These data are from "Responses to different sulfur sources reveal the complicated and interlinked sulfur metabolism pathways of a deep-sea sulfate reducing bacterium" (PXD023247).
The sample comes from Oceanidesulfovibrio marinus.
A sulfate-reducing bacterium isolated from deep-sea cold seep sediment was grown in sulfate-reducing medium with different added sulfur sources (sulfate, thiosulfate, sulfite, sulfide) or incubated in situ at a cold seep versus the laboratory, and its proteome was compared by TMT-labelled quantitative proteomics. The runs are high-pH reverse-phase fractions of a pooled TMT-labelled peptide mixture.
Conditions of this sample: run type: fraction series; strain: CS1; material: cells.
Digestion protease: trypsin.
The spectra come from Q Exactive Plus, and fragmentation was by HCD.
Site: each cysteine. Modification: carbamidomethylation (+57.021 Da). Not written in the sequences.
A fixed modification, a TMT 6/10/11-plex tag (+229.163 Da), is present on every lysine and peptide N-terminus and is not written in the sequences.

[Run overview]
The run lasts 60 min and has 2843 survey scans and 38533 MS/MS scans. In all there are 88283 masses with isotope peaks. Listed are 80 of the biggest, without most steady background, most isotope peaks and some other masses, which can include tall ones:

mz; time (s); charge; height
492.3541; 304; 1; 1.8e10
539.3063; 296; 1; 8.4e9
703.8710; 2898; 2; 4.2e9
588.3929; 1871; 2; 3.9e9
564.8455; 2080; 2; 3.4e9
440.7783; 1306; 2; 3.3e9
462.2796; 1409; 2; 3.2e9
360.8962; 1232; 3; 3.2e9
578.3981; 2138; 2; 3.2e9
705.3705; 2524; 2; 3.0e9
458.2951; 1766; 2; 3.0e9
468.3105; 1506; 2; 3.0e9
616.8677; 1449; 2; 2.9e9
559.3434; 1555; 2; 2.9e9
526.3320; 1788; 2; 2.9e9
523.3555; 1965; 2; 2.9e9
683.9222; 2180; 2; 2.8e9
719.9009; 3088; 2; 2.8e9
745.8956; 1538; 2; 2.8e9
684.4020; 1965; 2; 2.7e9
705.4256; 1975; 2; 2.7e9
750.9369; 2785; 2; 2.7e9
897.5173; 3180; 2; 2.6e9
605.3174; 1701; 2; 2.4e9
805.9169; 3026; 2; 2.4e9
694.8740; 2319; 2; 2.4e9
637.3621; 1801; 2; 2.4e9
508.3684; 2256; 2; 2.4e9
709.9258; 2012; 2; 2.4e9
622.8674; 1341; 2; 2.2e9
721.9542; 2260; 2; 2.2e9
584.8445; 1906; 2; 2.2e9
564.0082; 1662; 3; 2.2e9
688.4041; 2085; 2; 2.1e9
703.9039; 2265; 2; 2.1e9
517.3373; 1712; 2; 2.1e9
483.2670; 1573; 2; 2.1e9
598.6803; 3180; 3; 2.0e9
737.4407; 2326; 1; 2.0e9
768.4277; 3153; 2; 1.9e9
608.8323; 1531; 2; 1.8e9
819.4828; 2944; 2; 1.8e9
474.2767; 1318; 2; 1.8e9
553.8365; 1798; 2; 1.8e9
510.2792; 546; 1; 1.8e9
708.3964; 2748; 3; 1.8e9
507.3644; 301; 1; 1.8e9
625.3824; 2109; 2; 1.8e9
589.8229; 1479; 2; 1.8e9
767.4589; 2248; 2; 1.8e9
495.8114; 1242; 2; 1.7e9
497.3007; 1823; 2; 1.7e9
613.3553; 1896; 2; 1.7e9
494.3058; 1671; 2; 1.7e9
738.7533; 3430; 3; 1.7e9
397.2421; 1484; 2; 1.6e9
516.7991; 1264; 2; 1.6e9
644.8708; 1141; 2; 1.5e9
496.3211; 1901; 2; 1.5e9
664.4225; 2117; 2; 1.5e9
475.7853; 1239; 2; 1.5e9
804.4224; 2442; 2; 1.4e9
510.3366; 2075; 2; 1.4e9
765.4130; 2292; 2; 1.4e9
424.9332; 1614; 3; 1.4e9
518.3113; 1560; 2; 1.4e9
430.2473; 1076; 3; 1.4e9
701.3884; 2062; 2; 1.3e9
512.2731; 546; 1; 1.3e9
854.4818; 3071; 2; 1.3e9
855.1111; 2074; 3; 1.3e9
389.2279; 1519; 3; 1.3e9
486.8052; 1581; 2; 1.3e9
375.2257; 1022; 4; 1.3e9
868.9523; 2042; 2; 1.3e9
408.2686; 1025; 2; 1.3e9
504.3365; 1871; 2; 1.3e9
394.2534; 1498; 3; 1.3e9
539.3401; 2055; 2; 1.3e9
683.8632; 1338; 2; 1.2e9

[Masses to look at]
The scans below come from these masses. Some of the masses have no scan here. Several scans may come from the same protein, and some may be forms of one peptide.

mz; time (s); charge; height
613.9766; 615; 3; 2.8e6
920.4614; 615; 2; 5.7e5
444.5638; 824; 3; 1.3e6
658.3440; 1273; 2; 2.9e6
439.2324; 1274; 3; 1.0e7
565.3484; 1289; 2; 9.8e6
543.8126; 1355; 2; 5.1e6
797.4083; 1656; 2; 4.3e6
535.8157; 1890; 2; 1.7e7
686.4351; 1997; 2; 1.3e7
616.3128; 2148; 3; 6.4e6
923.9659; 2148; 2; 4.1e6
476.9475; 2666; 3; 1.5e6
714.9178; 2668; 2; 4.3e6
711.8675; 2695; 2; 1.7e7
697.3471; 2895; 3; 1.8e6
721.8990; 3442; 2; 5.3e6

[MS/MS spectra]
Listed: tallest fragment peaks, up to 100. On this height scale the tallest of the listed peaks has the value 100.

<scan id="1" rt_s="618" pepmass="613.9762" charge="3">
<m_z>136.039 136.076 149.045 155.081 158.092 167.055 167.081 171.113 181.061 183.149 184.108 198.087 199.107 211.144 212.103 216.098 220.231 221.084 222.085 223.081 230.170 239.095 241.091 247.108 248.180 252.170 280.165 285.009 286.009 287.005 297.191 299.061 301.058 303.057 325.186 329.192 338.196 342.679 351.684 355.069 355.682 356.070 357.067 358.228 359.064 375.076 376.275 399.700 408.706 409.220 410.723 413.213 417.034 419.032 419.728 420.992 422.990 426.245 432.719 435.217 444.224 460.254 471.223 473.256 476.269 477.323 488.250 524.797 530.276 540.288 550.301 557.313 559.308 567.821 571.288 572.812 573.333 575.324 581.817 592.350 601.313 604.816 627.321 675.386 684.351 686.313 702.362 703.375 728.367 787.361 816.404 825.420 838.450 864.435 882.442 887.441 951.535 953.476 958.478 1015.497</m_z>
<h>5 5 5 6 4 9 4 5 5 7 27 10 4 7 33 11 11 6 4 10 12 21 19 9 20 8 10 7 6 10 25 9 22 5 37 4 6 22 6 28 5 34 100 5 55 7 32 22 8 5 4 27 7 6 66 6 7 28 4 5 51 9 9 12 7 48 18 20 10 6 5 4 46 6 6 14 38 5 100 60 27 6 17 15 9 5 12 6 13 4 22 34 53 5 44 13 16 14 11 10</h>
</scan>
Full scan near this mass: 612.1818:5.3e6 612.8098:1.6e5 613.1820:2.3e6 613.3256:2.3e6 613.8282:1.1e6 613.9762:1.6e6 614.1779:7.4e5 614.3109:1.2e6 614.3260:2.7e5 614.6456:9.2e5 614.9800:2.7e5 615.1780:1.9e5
Peptide call: QN[+0.9840]GATNAAGPTSNPGPR (0.98)
Protein: MinD/ParA family protein (DQK91_19180, A0A6P1ZBG2)
Matched peaks:
m/z 329.192: y3
m/z 426.245: y4
m/z 540.288: y5
m/z 627.321: y6
m/z 728.367: y7
m/z 825.420: y8
m/z 413.213: y8(2+)
m/z 882.442: y9
m/z 953.476: y10
m/z 358.228: b1
m/z 473.256: b2
m/z 530.276: b3
m/z 601.313: b4
m/z 702.362: b5
m/z 816.404: b6
m/z 887.441: b7
m/z 958.478: b8
m/z 1015.497: b9
m/z 158.092: y1-NH3
m/z 409.220: y4-NH3
m/z 355.682: y7-H2O(2+)
m/z 864.435: y9-H2O
m/z 432.719: y9-H2O(2+)
m/z 684.351: b5-H2O
m/z 230.170: cleaved tag

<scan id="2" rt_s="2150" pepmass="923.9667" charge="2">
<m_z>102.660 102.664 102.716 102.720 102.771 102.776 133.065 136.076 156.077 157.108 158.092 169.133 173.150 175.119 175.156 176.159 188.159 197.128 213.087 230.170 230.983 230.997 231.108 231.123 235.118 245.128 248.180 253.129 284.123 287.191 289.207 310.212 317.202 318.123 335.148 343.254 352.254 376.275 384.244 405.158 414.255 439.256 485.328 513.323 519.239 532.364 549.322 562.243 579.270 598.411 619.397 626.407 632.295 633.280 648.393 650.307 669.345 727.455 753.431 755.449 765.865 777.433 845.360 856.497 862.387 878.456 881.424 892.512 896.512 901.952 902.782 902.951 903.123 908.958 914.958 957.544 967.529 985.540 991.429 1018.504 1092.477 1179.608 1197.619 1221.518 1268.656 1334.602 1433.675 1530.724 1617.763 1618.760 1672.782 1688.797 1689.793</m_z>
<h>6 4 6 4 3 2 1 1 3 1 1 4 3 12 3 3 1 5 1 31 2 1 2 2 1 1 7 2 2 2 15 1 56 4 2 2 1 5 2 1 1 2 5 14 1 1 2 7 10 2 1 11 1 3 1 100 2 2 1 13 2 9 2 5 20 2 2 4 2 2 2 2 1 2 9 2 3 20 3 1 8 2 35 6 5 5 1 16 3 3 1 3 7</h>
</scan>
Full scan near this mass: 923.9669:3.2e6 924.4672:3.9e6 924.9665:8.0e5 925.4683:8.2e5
Peptide call: SPVLETEPDAPFCR (0.99)
Protein: MinD/ParA family protein (DQK91_19180, A0A6P1ZBG2)
Matched peaks:
m/z 175.119: y1
m/z 335.148: y2
m/z 579.270: y4
m/z 650.307: y5
m/z 862.387: y7
m/z 991.429: y8
m/z 1092.477: y9
m/z 1221.518: y10
m/z 1334.602: y11
m/z 1433.675: y12
m/z 1530.724: y13
m/z 765.865: y13(2+)
m/z 317.202: b1
m/z 414.255: b2
m/z 513.323: b3
m/z 626.407: b4
m/z 755.449: b5
m/z 856.497: b6
m/z 985.540: b7
m/z 1197.619: b9
m/z 1268.656: b10
m/z 157.108: y1-H2O
m/z 158.092: y1-NH3
m/z 318.123: y2-NH3
m/z 562.243: y4-NH3
m/z 633.280: y5-NH3
m/z 845.360: y7-NH3
m/z 967.529: b7-H2O
m/z 1179.608: b9-H2O
m/z 289.207: a1
m/z 485.328: a3
m/z 598.411: a4
m/z 727.455: a5
m/z 957.544: a7
m/z 914.958: parent-H2O(2+)
m/z 169.133: internal PV-CO
m/z 197.128: internal PV
m/z 213.087: internal PD
m/z 245.128: internal PF
m/z 284.123: internal PDA
m/z 310.212: internal PVL
m/z 405.158: internal PFC
m/z 439.256: internal PVLE
m/z 669.345: internal PVLETE
m/z 230.170: cleaved tag

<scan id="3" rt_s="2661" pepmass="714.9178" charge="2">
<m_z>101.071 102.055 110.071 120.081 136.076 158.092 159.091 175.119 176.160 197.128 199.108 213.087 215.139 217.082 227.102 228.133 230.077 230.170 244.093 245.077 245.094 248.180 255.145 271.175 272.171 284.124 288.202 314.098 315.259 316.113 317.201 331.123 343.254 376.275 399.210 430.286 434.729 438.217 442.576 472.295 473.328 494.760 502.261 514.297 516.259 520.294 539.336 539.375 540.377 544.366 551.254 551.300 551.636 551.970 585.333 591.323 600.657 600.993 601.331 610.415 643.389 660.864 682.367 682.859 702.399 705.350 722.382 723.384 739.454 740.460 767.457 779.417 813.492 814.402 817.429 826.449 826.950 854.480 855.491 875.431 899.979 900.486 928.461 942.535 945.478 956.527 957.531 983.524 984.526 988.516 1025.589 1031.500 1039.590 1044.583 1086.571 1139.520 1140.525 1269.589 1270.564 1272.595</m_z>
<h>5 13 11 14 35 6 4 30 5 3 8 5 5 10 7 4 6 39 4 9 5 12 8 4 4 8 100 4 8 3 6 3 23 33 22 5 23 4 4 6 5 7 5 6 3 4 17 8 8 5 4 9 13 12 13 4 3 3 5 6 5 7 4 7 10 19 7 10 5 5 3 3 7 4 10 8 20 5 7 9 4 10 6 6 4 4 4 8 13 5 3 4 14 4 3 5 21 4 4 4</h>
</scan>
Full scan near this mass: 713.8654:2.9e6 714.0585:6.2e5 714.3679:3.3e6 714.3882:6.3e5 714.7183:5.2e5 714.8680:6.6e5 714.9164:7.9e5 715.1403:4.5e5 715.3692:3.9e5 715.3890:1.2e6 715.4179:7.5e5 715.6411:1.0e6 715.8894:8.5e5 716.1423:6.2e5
Peptide call: LEETLSAALPR (0.85)
Protein: Replication restart protein PriA (priA, A0ABX6ND78)
Matched peaks:
m/z 175.119: y1
m/z 272.171: y2
m/z 957.531: y9
m/z 1086.571: y10
m/z 343.254: b1
m/z 472.295: b2
m/z 601.331: b3
m/z 1044.583: b8
m/z 158.092: y1-NH3
m/z 255.145: y2-NH3
m/z 315.259: a1
m/z 102.055: imm E
m/z 230.170: cleaved tag

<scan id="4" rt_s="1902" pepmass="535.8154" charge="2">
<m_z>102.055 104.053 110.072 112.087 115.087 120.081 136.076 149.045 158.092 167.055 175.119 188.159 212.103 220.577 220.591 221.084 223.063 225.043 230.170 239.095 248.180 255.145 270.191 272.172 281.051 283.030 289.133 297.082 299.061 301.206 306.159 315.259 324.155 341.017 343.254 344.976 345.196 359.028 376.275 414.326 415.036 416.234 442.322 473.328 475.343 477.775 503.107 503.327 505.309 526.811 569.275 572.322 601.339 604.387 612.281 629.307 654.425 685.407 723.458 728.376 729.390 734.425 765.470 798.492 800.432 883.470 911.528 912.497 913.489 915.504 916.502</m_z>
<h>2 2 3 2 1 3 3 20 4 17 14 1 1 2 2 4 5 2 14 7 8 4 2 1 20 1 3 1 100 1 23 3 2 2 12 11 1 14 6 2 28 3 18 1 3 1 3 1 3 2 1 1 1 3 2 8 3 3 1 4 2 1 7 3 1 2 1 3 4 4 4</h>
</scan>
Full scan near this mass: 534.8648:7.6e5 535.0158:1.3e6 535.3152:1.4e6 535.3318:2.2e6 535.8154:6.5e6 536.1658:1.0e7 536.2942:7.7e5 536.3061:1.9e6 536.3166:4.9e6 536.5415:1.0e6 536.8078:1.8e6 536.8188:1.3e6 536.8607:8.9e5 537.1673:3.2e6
Peptide call: LVPPEMR (0.90)
Protein: Uncharacterized protein (DQK91_09205, A0A6P1ZHL9)
Matched peaks:
m/z 175.119: y1
m/z 306.159: y2
m/z 629.307: y5
m/z 728.376: y6
m/z 343.254: b1
m/z 442.322: b2
m/z 765.470: b5
m/z 158.092: y1-NH3
m/z 289.133: y2-NH3
m/z 612.281: y5-NH3
m/z 315.259: a1
m/z 414.326: a2
m/z 526.811: parent-H2O(2+)
m/z 324.155: internal PPE
m/z 102.055: imm E
m/z 104.053: imm M
m/z 112.087: imm R-NH3
m/z 230.170: cleaved tag
Apparently also in the isolation window: ADVGLLPR, charge 2, m/z 535.33; its peaks: y2 272.172, b2 416.234, b4 572.322, y6 654.425, b5 685.407, b6 798.492

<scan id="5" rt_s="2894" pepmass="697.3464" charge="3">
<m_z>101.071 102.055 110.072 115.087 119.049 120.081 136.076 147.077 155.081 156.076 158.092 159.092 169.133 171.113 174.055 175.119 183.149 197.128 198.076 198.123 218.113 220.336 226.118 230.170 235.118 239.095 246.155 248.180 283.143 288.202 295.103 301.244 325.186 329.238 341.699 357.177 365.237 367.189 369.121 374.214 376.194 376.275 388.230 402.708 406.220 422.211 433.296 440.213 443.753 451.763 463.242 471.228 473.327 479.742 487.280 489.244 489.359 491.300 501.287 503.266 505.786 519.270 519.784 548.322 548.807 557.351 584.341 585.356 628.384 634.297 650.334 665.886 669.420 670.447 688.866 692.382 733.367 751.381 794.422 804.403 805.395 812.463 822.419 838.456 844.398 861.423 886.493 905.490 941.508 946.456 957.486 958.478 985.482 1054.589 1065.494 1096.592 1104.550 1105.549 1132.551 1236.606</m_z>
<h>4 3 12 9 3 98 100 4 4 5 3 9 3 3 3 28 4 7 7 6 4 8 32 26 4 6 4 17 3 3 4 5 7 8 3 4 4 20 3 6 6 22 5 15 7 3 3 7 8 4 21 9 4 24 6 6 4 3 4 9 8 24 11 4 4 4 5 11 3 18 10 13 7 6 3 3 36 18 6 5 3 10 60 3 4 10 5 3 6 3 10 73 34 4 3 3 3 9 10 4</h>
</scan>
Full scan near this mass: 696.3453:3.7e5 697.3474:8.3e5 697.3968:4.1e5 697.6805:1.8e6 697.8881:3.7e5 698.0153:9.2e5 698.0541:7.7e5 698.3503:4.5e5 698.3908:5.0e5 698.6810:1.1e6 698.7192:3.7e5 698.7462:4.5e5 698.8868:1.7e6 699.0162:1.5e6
Peptide call: GSEFTAYFPQVDMAAAR (0.99)
Protein: histidine kinase (E8L03_12605, A0ABX6NJ61)
Matched peaks:
m/z 175.119: y1
m/z 246.155: y2
m/z 388.230: y4
m/z 519.270: y5
m/z 634.297: y6
m/z 733.367: y7
m/z 367.189: y7(2+)
m/z 861.423: y8
m/z 958.478: y9
m/z 479.742: y9(2+)
m/z 1105.549: y10
m/z 503.266: b3
m/z 650.334: b4
m/z 751.381: b5
m/z 822.419: b6
m/z 985.482: b7
m/z 1132.551: b8
m/z 158.092: y1-NH3
m/z 844.398: y8-NH3
m/z 422.211: y8-H2O(2+)
m/z 471.228: y9-NH3(2+)
m/z 804.403: b6-H2O
m/z 794.422: a6
m/z 957.486: a7
m/z 1104.550: a8
m/z 198.123: internal PQ-CO
m/z 226.118: internal PQ
m/z 325.186: internal PQV
m/z 440.213: internal PQVD
m/z 101.071: imm Q
m/z 102.055: imm E
m/z 120.081: imm F
m/z 136.076: imm Y
m/z 230.170: cleaved tag

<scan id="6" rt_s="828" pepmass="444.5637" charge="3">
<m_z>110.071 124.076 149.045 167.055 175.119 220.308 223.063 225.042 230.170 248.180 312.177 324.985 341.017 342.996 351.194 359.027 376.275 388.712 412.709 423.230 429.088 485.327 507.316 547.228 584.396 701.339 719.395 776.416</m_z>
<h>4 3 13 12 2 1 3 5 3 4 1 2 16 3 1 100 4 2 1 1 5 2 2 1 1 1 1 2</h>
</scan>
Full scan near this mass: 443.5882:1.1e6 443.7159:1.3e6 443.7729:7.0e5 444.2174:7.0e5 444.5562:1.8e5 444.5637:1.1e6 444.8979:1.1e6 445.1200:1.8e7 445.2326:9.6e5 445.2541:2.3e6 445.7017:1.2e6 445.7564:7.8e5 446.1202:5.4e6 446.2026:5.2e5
Peptide call: LAAVHM[+15.9949]ECR (0.90)
Protein: histidine kinase (E8L03_12605, A0ABX6NJ61)
Matched peaks:
m/z 175.119: y1
m/z 485.327: b3
m/z 584.396: b4
m/z 547.228: y4-CH4SO
m/z 423.230: parent-CH4SO(3+)
m/z 110.071: imm H
m/z 230.170: cleaved tag

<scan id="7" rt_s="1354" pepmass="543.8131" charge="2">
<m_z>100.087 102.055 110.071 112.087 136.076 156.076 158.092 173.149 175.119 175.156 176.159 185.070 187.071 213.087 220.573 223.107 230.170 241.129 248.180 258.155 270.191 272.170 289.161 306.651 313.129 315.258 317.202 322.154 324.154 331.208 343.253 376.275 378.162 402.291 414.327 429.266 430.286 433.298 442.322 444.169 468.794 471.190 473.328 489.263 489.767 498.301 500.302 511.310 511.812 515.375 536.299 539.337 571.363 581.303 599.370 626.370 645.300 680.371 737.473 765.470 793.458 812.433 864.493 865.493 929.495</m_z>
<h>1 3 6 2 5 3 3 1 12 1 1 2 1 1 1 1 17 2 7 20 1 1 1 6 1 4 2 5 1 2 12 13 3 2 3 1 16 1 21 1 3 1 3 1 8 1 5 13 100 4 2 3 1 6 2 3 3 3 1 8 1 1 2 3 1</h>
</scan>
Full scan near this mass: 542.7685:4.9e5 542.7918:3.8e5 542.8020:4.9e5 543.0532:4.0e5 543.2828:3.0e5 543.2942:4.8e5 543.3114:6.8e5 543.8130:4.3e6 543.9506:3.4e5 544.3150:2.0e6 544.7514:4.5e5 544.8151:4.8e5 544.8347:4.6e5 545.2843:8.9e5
Against scan 4, the neutral mass is about 16.00 Da heavier. Recurring here: that scan's b1, b2, b5 and y1. Moved by the same mass: scan 4's y2 to 322.154, y5 to 645.300.
Peptide call: LVPPEM[+15.9949]R (0.95)
Protein: Uncharacterized protein (DQK91_09205, A0A6P1ZHL9)
Matched peaks:
m/z 175.119: y1
m/z 322.154: y2
m/z 645.300: y5
m/z 343.253: b1
m/z 442.322: b2
m/z 765.470: b5
m/z 158.092: y1-NH3
m/z 258.155: y2-CH4SO
m/z 581.303: y5-CH4SO
m/z 680.371: y6-CH4SO
m/z 315.258: a1
m/z 414.327: a2
m/z 737.473: a5
m/z 511.812: parent-CH4SO(2+)
m/z 102.055: imm E
m/z 112.087: imm R-NH3
m/z 230.170: cleaved tag

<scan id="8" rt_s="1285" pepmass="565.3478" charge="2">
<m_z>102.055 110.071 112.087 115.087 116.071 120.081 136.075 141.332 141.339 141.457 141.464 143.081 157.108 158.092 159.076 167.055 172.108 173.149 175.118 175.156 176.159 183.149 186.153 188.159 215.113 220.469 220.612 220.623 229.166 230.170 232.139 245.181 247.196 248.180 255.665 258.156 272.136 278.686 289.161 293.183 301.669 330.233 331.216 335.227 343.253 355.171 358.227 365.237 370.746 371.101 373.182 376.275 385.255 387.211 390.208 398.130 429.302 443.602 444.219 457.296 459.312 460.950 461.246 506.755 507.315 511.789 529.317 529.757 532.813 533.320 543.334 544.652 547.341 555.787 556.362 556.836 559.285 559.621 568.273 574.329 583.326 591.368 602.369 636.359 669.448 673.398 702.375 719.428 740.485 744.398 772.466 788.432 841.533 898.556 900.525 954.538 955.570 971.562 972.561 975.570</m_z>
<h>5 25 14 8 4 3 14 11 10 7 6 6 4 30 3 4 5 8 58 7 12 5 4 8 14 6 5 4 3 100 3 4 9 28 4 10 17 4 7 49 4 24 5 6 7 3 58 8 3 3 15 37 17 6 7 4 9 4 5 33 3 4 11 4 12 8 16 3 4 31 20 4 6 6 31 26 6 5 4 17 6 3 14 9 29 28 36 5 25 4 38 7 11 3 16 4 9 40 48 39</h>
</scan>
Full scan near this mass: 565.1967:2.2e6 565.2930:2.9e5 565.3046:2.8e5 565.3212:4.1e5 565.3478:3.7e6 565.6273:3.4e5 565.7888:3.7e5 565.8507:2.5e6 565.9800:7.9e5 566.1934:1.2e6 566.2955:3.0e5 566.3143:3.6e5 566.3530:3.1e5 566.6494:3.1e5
Peptide call: QVVLATGGR (0.99)
Protein: Cobalt-precorrin-5B C(1)-methyltransferase (cbiD, A0A6P1ZG41)
Matched peaks:
m/z 175.118: y1
m/z 232.139: y2
m/z 289.161: y3
m/z 390.208: y4
m/z 461.246: y5
m/z 574.329: y6
m/z 673.398: y7
m/z 772.466: y8
m/z 358.227: b1
m/z 457.296: b2
m/z 556.362: b3
m/z 669.448: b4
m/z 740.485: b5
m/z 841.533: b6
m/z 898.556: b7
m/z 955.570: b8
m/z 157.108: y1-H2O
m/z 158.092: y1-NH3
m/z 215.113: y2-NH3
m/z 272.136: y3-NH3
m/z 373.182: y4-NH3
m/z 444.219: y5-NH3
m/z 330.233: a1
m/z 429.302: a2
m/z 556.836: parent-NH3(2+)
m/z 112.087: imm R-NH3
m/z 230.170: cleaved tag

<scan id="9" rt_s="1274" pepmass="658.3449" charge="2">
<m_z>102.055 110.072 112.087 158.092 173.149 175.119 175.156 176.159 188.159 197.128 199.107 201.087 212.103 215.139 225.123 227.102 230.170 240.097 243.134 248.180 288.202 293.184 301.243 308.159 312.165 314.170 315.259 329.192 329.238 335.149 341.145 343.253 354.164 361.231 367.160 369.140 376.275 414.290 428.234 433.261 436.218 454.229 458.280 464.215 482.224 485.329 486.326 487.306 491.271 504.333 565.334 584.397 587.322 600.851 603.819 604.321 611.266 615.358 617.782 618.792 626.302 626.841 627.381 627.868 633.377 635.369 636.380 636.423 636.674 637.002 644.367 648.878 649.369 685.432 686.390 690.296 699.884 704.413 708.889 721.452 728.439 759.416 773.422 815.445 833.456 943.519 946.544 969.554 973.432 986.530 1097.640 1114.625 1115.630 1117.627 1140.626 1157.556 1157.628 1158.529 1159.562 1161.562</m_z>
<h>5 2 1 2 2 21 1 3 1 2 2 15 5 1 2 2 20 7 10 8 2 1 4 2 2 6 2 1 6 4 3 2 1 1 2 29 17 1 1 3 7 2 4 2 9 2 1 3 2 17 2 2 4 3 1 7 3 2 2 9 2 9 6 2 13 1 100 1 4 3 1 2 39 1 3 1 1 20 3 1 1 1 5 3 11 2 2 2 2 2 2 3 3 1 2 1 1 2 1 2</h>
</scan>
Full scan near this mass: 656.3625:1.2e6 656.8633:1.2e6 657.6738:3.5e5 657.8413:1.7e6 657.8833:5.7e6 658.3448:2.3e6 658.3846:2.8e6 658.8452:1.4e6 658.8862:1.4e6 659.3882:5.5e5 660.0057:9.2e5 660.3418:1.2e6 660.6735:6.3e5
Relative to scan 6, the neutral mass is about 15.99 Da lighter. The peaks in common include scan 6's b3, b4 and y1.
Peptide call: LAAVHMECR (0.90)
Protein: histidine kinase (E8L03_12605, A0ABX6NJ61)
Matched peaks:
m/z 175.119: y1
m/z 335.149: y2
m/z 973.432: y8
m/z 343.253: b1
m/z 414.290: b2
m/z 485.329: b3
m/z 584.397: b4
m/z 721.452: b5
m/z 361.231: b5(2+)
m/z 491.271: b7(2+)
m/z 158.092: y1-NH3
m/z 315.259: a1
m/z 102.055: imm E
m/z 110.072: imm H
m/z 112.087: imm R-NH3
m/z 230.170: cleaved tag

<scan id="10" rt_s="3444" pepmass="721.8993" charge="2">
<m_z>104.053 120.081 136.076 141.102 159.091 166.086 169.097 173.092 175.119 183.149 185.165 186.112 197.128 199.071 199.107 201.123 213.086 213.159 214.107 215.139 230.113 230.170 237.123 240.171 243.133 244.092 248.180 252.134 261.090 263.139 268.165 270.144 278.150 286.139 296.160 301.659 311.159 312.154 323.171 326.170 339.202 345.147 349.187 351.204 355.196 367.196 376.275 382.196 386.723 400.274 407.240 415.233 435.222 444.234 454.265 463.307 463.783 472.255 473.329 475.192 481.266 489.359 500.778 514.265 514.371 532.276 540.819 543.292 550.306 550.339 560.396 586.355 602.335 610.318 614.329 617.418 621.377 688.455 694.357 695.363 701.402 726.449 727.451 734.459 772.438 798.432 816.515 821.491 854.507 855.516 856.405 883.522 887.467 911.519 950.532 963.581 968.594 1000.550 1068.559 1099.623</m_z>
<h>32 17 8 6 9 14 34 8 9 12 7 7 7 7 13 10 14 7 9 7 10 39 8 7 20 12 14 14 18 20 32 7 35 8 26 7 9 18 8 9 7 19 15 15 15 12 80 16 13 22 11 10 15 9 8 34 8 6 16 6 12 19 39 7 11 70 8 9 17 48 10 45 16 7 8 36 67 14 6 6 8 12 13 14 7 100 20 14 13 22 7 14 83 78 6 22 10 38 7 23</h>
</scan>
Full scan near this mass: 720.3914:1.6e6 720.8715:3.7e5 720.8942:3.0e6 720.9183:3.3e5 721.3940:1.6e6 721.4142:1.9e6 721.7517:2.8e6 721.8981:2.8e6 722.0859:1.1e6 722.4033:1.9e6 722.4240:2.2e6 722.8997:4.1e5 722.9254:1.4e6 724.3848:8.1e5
Peptide call: GLWPDLPPTAF (0.99)
Protein: Cobalt-precorrin-5B C(1)-methyltransferase (cbiD, A0A6P1ZG41)
Matched peaks:
m/z 166.086: y1
m/z 237.123: y2
m/z 435.222: y4
m/z 532.276: y5
m/z 400.274: b2
m/z 586.355: b3
m/z 798.432: b5
m/z 911.519: b6
m/z 514.265: y5-H2O
m/z 883.522: a6
m/z 252.134: internal PTA-H2O
m/z 270.144: internal PTA
m/z 278.150: internal PPT-H2O
m/z 296.160: internal PPT
m/z 326.170: internal PDL
m/z 367.196: internal PPTA
m/z 120.081: imm F
m/z 159.091: imm W
m/z 230.170: cleaved tag

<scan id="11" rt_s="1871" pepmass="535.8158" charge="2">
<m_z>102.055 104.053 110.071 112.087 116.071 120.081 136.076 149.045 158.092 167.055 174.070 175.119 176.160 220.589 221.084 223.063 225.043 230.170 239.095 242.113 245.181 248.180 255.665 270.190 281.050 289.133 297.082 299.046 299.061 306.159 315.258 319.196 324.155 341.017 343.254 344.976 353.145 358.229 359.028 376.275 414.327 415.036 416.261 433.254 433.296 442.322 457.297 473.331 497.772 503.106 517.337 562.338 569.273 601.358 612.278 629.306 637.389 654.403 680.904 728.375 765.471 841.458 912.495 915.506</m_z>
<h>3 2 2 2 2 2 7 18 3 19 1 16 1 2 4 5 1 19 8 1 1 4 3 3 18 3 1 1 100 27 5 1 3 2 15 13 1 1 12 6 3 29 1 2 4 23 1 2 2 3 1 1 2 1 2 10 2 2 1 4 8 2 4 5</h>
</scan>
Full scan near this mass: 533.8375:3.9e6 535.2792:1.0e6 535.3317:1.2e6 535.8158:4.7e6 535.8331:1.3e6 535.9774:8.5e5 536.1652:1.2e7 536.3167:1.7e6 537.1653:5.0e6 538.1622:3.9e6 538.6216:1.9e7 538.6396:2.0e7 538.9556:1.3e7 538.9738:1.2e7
The same precursor as scan 4. Recurring here: that scan's b1, b2, b5, y1, y2, y5 and y6.
Peptide call: LVPPEMR (0.98)
Protein: Uncharacterized protein (DQK91_09205, A0A6P1ZHL9)
Matched peaks:
m/z 175.119: y1
m/z 306.159: y2
m/z 629.306: y5
m/z 728.375: y6
m/z 343.254: b1
m/z 442.322: b2
m/z 765.471: b5
m/z 158.092: y1-NH3
m/z 289.133: y2-NH3
m/z 612.278: y5-NH3
m/z 315.258: a1
m/z 414.327: a2
m/z 324.155: internal PPE
m/z 102.055: imm E
m/z 104.053: imm M
m/z 112.087: imm R-NH3
m/z 230.170: cleaved tag

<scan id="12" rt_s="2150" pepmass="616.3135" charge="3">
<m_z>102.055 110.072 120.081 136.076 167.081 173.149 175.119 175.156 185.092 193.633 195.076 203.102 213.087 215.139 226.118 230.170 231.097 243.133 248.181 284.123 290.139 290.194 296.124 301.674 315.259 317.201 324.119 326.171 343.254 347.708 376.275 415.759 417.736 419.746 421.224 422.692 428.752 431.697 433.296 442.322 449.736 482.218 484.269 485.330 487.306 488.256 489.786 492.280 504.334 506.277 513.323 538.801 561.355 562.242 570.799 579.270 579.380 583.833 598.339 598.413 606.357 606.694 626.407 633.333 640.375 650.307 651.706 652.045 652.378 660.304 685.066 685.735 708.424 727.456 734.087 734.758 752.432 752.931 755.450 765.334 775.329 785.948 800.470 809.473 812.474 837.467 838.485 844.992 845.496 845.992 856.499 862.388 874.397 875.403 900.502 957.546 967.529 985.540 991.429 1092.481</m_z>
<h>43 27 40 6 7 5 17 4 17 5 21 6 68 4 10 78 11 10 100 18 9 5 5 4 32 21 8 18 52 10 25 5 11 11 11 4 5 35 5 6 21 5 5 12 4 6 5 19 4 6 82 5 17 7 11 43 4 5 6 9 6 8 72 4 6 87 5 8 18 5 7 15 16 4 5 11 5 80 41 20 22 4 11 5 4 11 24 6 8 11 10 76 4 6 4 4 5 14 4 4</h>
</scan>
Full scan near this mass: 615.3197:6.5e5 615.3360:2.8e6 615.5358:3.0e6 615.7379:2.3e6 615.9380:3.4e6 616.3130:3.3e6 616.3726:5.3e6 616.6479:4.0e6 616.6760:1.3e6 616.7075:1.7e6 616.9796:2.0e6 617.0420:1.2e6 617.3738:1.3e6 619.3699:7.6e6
The same neutral mass as scan 2, at another charge and at about the same time. The peaks in common include scan 2's b6, b7, y1, y4, y5, y7, y8 and y9.
Peptide call: SPVLETEPDAPFCR (0.99)
Protein: MinD/ParA family protein (DQK91_19180, A0A6P1ZBG2)
Matched peaks:
m/z 175.119: y1
m/z 482.218: y3
m/z 579.270: y4
m/z 290.139: y4(2+)
m/z 650.307: y5
m/z 765.334: y6
m/z 862.388: y7
m/z 431.697: y7(2+)
m/z 991.429: y8
m/z 1092.481: y9
m/z 317.201: b1
m/z 513.323: b3
m/z 626.407: b4
m/z 755.450: b5
m/z 856.499: b6
m/z 985.540: b7
m/z 562.242: y4-NH3
m/z 422.692: y7-H2O(2+)
m/z 838.485: b6-H2O
m/z 967.529: b7-H2O
m/z 485.330: a3
m/z 598.413: a4
m/z 727.456: a5
m/z 957.546: a7
m/z 284.123: internal PDA
m/z 102.055: imm E
m/z 120.081: imm F
m/z 230.170: cleaved tag

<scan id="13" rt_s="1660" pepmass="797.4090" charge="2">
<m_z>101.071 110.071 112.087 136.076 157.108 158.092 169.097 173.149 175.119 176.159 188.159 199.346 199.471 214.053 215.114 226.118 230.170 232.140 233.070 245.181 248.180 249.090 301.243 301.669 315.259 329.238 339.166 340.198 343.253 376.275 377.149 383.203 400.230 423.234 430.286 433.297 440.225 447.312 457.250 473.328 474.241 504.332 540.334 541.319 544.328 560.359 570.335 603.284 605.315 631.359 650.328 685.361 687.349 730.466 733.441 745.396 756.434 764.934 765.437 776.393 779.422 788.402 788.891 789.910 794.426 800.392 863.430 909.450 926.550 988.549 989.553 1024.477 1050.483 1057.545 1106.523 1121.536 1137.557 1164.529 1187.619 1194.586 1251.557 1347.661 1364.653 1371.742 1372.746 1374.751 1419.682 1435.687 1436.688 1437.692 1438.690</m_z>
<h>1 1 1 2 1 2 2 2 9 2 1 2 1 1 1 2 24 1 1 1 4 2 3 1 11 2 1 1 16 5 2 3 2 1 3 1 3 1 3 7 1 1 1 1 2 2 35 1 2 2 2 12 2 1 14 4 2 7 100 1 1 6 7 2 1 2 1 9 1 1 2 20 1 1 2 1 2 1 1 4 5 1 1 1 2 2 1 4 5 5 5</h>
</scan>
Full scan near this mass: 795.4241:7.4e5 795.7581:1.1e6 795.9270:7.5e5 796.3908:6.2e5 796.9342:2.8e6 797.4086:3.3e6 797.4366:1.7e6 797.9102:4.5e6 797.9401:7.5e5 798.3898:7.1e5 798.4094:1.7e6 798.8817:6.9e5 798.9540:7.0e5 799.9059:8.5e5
Peptide call: LSNSYDDLGPAGR (0.99)
Protein: Uncharacterized protein (DQK91_09205, A0A6P1ZHL9)
Matched peaks:
m/z 175.119: y1
m/z 232.140: y2
m/z 400.230: y4
m/z 457.250: y5
m/z 570.335: y6
m/z 685.361: y7
m/z 800.392: y8
m/z 1050.483: y10
m/z 1164.529: y11
m/z 1251.557: y12
m/z 343.253: b1
m/z 430.286: b2
m/z 544.328: b3
m/z 631.359: b4
m/z 794.426: b5
m/z 909.450: b6
m/z 1024.477: b7
m/z 1137.557: b8
m/z 1194.586: b9
m/z 1419.682: b12
m/z 157.108: y1-H2O
m/z 158.092: y1-NH3
m/z 215.114: y2-NH3
m/z 383.203: y4-NH3
m/z 440.225: y5-NH3
m/z 315.259: a1
m/z 788.402: parent-H2O(2+)
m/z 788.891: parent-NH3(2+)
m/z 226.118: internal GPA
m/z 112.087: imm R-NH3
m/z 136.076: imm Y
m/z 230.170: cleaved tag
Apparently also in the isolation window: IM[+15.9949]DEEGLSPK, charge 2, m/z 796.94; its peaks: y1 376.275, y2 473.328, y3 560.359, b3 605.315, y5 730.466, y7 988.549

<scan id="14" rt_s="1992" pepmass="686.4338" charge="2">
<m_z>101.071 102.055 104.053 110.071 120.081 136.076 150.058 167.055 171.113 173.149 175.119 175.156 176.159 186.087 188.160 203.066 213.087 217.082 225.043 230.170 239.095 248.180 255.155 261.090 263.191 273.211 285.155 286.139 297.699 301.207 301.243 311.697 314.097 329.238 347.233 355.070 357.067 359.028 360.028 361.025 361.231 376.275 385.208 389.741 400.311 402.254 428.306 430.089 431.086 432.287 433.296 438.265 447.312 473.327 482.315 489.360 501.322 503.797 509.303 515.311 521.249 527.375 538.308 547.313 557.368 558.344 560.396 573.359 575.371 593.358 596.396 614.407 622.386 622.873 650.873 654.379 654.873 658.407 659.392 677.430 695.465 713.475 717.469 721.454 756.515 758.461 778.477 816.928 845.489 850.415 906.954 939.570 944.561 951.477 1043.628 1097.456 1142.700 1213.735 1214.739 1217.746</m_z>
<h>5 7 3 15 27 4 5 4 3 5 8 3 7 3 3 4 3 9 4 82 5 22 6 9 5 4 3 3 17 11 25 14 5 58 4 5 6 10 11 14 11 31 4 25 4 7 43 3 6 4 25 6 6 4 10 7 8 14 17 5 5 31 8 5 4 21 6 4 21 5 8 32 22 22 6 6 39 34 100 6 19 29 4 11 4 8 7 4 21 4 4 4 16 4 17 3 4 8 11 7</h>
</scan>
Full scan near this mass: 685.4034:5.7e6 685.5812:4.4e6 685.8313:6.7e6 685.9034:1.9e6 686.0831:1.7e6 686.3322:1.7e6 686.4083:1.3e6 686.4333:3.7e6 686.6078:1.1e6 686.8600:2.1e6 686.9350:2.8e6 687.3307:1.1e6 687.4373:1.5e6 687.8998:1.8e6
Peptide call: VVVSVPEGK (0.99)
Protein: Cobalt-precorrin-5B C(1)-methyltransferase (cbiD, A0A6P1ZG41)
Matched peaks:
m/z 376.275: y1
m/z 433.296: y2
m/z 659.392: y4
m/z 758.461: y5
m/z 845.489: y6
m/z 944.561: y7
m/z 1043.628: y8
m/z 329.238: b1
m/z 428.306: b2
m/z 527.375: b3
m/z 614.407: b4
m/z 713.475: b5
m/z 939.570: b7
m/z 596.396: b4-H2O
m/z 695.465: b5-H2O
m/z 301.243: a1
m/z 400.311: a2
m/z 677.430: parent-H2O(2+)
m/z 102.055: imm E
m/z 230.170: cleaved tag

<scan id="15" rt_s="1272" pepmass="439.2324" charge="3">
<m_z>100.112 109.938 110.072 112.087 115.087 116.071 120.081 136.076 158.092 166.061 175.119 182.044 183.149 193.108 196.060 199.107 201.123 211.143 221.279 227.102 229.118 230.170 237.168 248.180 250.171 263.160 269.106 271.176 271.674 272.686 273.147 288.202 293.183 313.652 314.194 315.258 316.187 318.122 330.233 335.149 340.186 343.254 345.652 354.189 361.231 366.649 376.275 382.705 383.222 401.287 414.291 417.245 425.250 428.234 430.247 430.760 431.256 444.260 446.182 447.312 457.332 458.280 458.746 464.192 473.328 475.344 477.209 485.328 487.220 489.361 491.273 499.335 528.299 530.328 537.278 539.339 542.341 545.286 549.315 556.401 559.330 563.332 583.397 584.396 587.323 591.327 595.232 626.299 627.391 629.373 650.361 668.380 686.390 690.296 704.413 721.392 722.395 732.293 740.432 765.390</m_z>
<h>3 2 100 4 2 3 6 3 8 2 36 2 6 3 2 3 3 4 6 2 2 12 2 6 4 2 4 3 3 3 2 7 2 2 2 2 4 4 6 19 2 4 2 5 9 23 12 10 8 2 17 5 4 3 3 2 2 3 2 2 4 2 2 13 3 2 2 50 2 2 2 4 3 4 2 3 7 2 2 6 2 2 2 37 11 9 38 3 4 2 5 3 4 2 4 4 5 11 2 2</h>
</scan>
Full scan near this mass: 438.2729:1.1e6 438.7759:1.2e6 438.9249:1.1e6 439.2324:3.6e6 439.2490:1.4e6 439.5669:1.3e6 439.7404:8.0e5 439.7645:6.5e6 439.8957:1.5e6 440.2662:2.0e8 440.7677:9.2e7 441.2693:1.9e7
The same neutral mass as scan 9, in a different charge state and at about the same time. Recurring here: scan 9's b1, b2, b3, b4, b5(2+), b7(2+), y1 and y2.
Peptide call: LAAVHMECR (0.99)
Protein: histidine kinase (E8L03_12605, A0ABX6NJ61)
Matched peaks:
m/z 175.119: y1
m/z 335.149: y2
m/z 464.192: y3
m/z 595.232: y4
m/z 732.293: y5
m/z 366.649: y5(2+)
m/z 487.220: y8(2+)
m/z 343.254: b1
m/z 414.291: b2
m/z 485.328: b3
m/z 584.396: b4
m/z 361.231: b5(2+)
m/z 491.273: b7(2+)
m/z 158.092: y1-NH3
m/z 318.122: y2-NH3
m/z 446.182: y3-H2O
m/z 315.258: a1
m/z 457.332: a3
m/z 556.401: a4
m/z 269.106: internal HM
m/z 110.072: imm H
m/z 112.087: imm R-NH3
m/z 230.170: cleaved tag

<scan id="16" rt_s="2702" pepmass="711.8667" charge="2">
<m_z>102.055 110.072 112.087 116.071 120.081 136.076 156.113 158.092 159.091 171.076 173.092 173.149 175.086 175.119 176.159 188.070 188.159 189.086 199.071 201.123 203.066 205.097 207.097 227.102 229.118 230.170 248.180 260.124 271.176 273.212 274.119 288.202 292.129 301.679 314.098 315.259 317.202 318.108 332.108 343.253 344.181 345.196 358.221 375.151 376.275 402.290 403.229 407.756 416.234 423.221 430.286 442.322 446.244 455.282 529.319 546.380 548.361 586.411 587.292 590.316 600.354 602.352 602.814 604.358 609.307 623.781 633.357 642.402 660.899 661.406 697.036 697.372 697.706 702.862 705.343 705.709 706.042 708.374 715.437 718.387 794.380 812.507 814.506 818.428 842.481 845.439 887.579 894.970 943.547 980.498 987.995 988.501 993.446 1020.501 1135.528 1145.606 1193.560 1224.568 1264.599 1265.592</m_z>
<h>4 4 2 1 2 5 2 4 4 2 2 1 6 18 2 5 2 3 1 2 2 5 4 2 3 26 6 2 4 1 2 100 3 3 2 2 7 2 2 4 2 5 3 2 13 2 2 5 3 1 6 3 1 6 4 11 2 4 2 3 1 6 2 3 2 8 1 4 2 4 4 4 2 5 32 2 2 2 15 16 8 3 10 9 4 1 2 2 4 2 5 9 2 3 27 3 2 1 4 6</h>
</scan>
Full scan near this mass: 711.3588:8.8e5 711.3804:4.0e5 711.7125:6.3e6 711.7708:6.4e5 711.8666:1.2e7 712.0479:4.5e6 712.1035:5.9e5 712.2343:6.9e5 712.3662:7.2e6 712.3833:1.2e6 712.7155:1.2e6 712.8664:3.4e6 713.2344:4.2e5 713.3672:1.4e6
Peptide call: IVCLVESDATS (0.85)
Protein: Cobalt-precorrin-5B C(1)-methyltransferase (cbiD, A0A6P1ZG41)
Matched peaks:
m/z 207.097: y2
m/z 343.253: b1
m/z 442.322: b2
m/z 602.352: b3
m/z 715.437: b4
m/z 814.506: b5
m/z 943.547: b6
m/z 1145.606: b8
m/z 189.086: y2-H2O
m/z 260.124: y3-H2O
m/z 375.151: y4-H2O
m/z 315.259: a1
m/z 702.862: parent-H2O(2+)
m/z 102.055: imm E
m/z 230.170: cleaved tag

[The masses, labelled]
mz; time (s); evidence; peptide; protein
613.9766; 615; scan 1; QN[+0.9840]GATNAAGPTSNPGPR; MinD/ParA family protein (A0A6P1ZBG2)
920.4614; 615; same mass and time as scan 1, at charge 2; QN[+0.9840]GATNAAGPTSNPGPR; MinD/ParA family protein (A0A6P1ZBG2)
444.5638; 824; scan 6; LAAVHM[+15.9949]ECR; histidine kinase (A0ABX6NJ61)
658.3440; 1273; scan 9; LAAVHMECR; histidine kinase (A0ABX6NJ61)
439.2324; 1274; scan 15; LAAVHMECR; histidine kinase (A0ABX6NJ61)
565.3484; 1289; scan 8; QVVLATGGR; cbiD
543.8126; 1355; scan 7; LVPPEM[+15.9949]R; Uncharacterized protein (A0A6P1ZHL9)
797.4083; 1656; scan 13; LSNSYDDLGPAGR; Uncharacterized protein (A0A6P1ZHL9)
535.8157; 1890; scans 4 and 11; LVPPEMR; Uncharacterized protein (A0A6P1ZHL9)
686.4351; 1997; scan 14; VVVSVPEGK; cbiD
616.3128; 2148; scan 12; SPVLETEPDAPFCR; MinD/ParA family protein (A0A6P1ZBG2)
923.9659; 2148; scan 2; SPVLETEPDAPFCR; MinD/ParA family protein (A0A6P1ZBG2)
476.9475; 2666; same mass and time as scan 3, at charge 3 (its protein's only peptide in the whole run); LEETLSAALPR; priA (rests on one peptide)
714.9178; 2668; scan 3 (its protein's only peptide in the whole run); LEETLSAALPR; priA (rests on one peptide)
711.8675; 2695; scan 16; IVCLVESDATS; cbiD
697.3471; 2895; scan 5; GSEFTAYFPQVDMAAAR; histidine kinase (A0ABX6NJ61)
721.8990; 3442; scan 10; GLWPDLPPTAF; cbiD

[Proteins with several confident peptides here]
- Scans 1, 2 and 12: 2 peptides of MinD/ParA family protein (DQK91_19180, A0A6P1ZBG2). These scans cover residues 220-233 and 334-350 of its 466 residues.
- Scans 4, 7, 11 and 13: 2 peptides of Uncharacterized protein (DQK91_09205, A0A6P1ZHL9). These scans cover residues 56-68 and 121-127 of its 168 residues.
- Scans 5, 6, 9 and 15: 2 peptides of histidine kinase (E8L03_12605, A0ABX6NJ61). These scans cover residues 452-460 and 969-985 of its 1125 residues.
- Scans 8, 10, 14 and 16: 4 peptides of Cobalt-precorrin-5B C(1)-methyltransferase (cbiD, A0A6P1ZG41). These scans cover residues 162-170, 222-230, 237-247 and 376-386 of its 386 residues.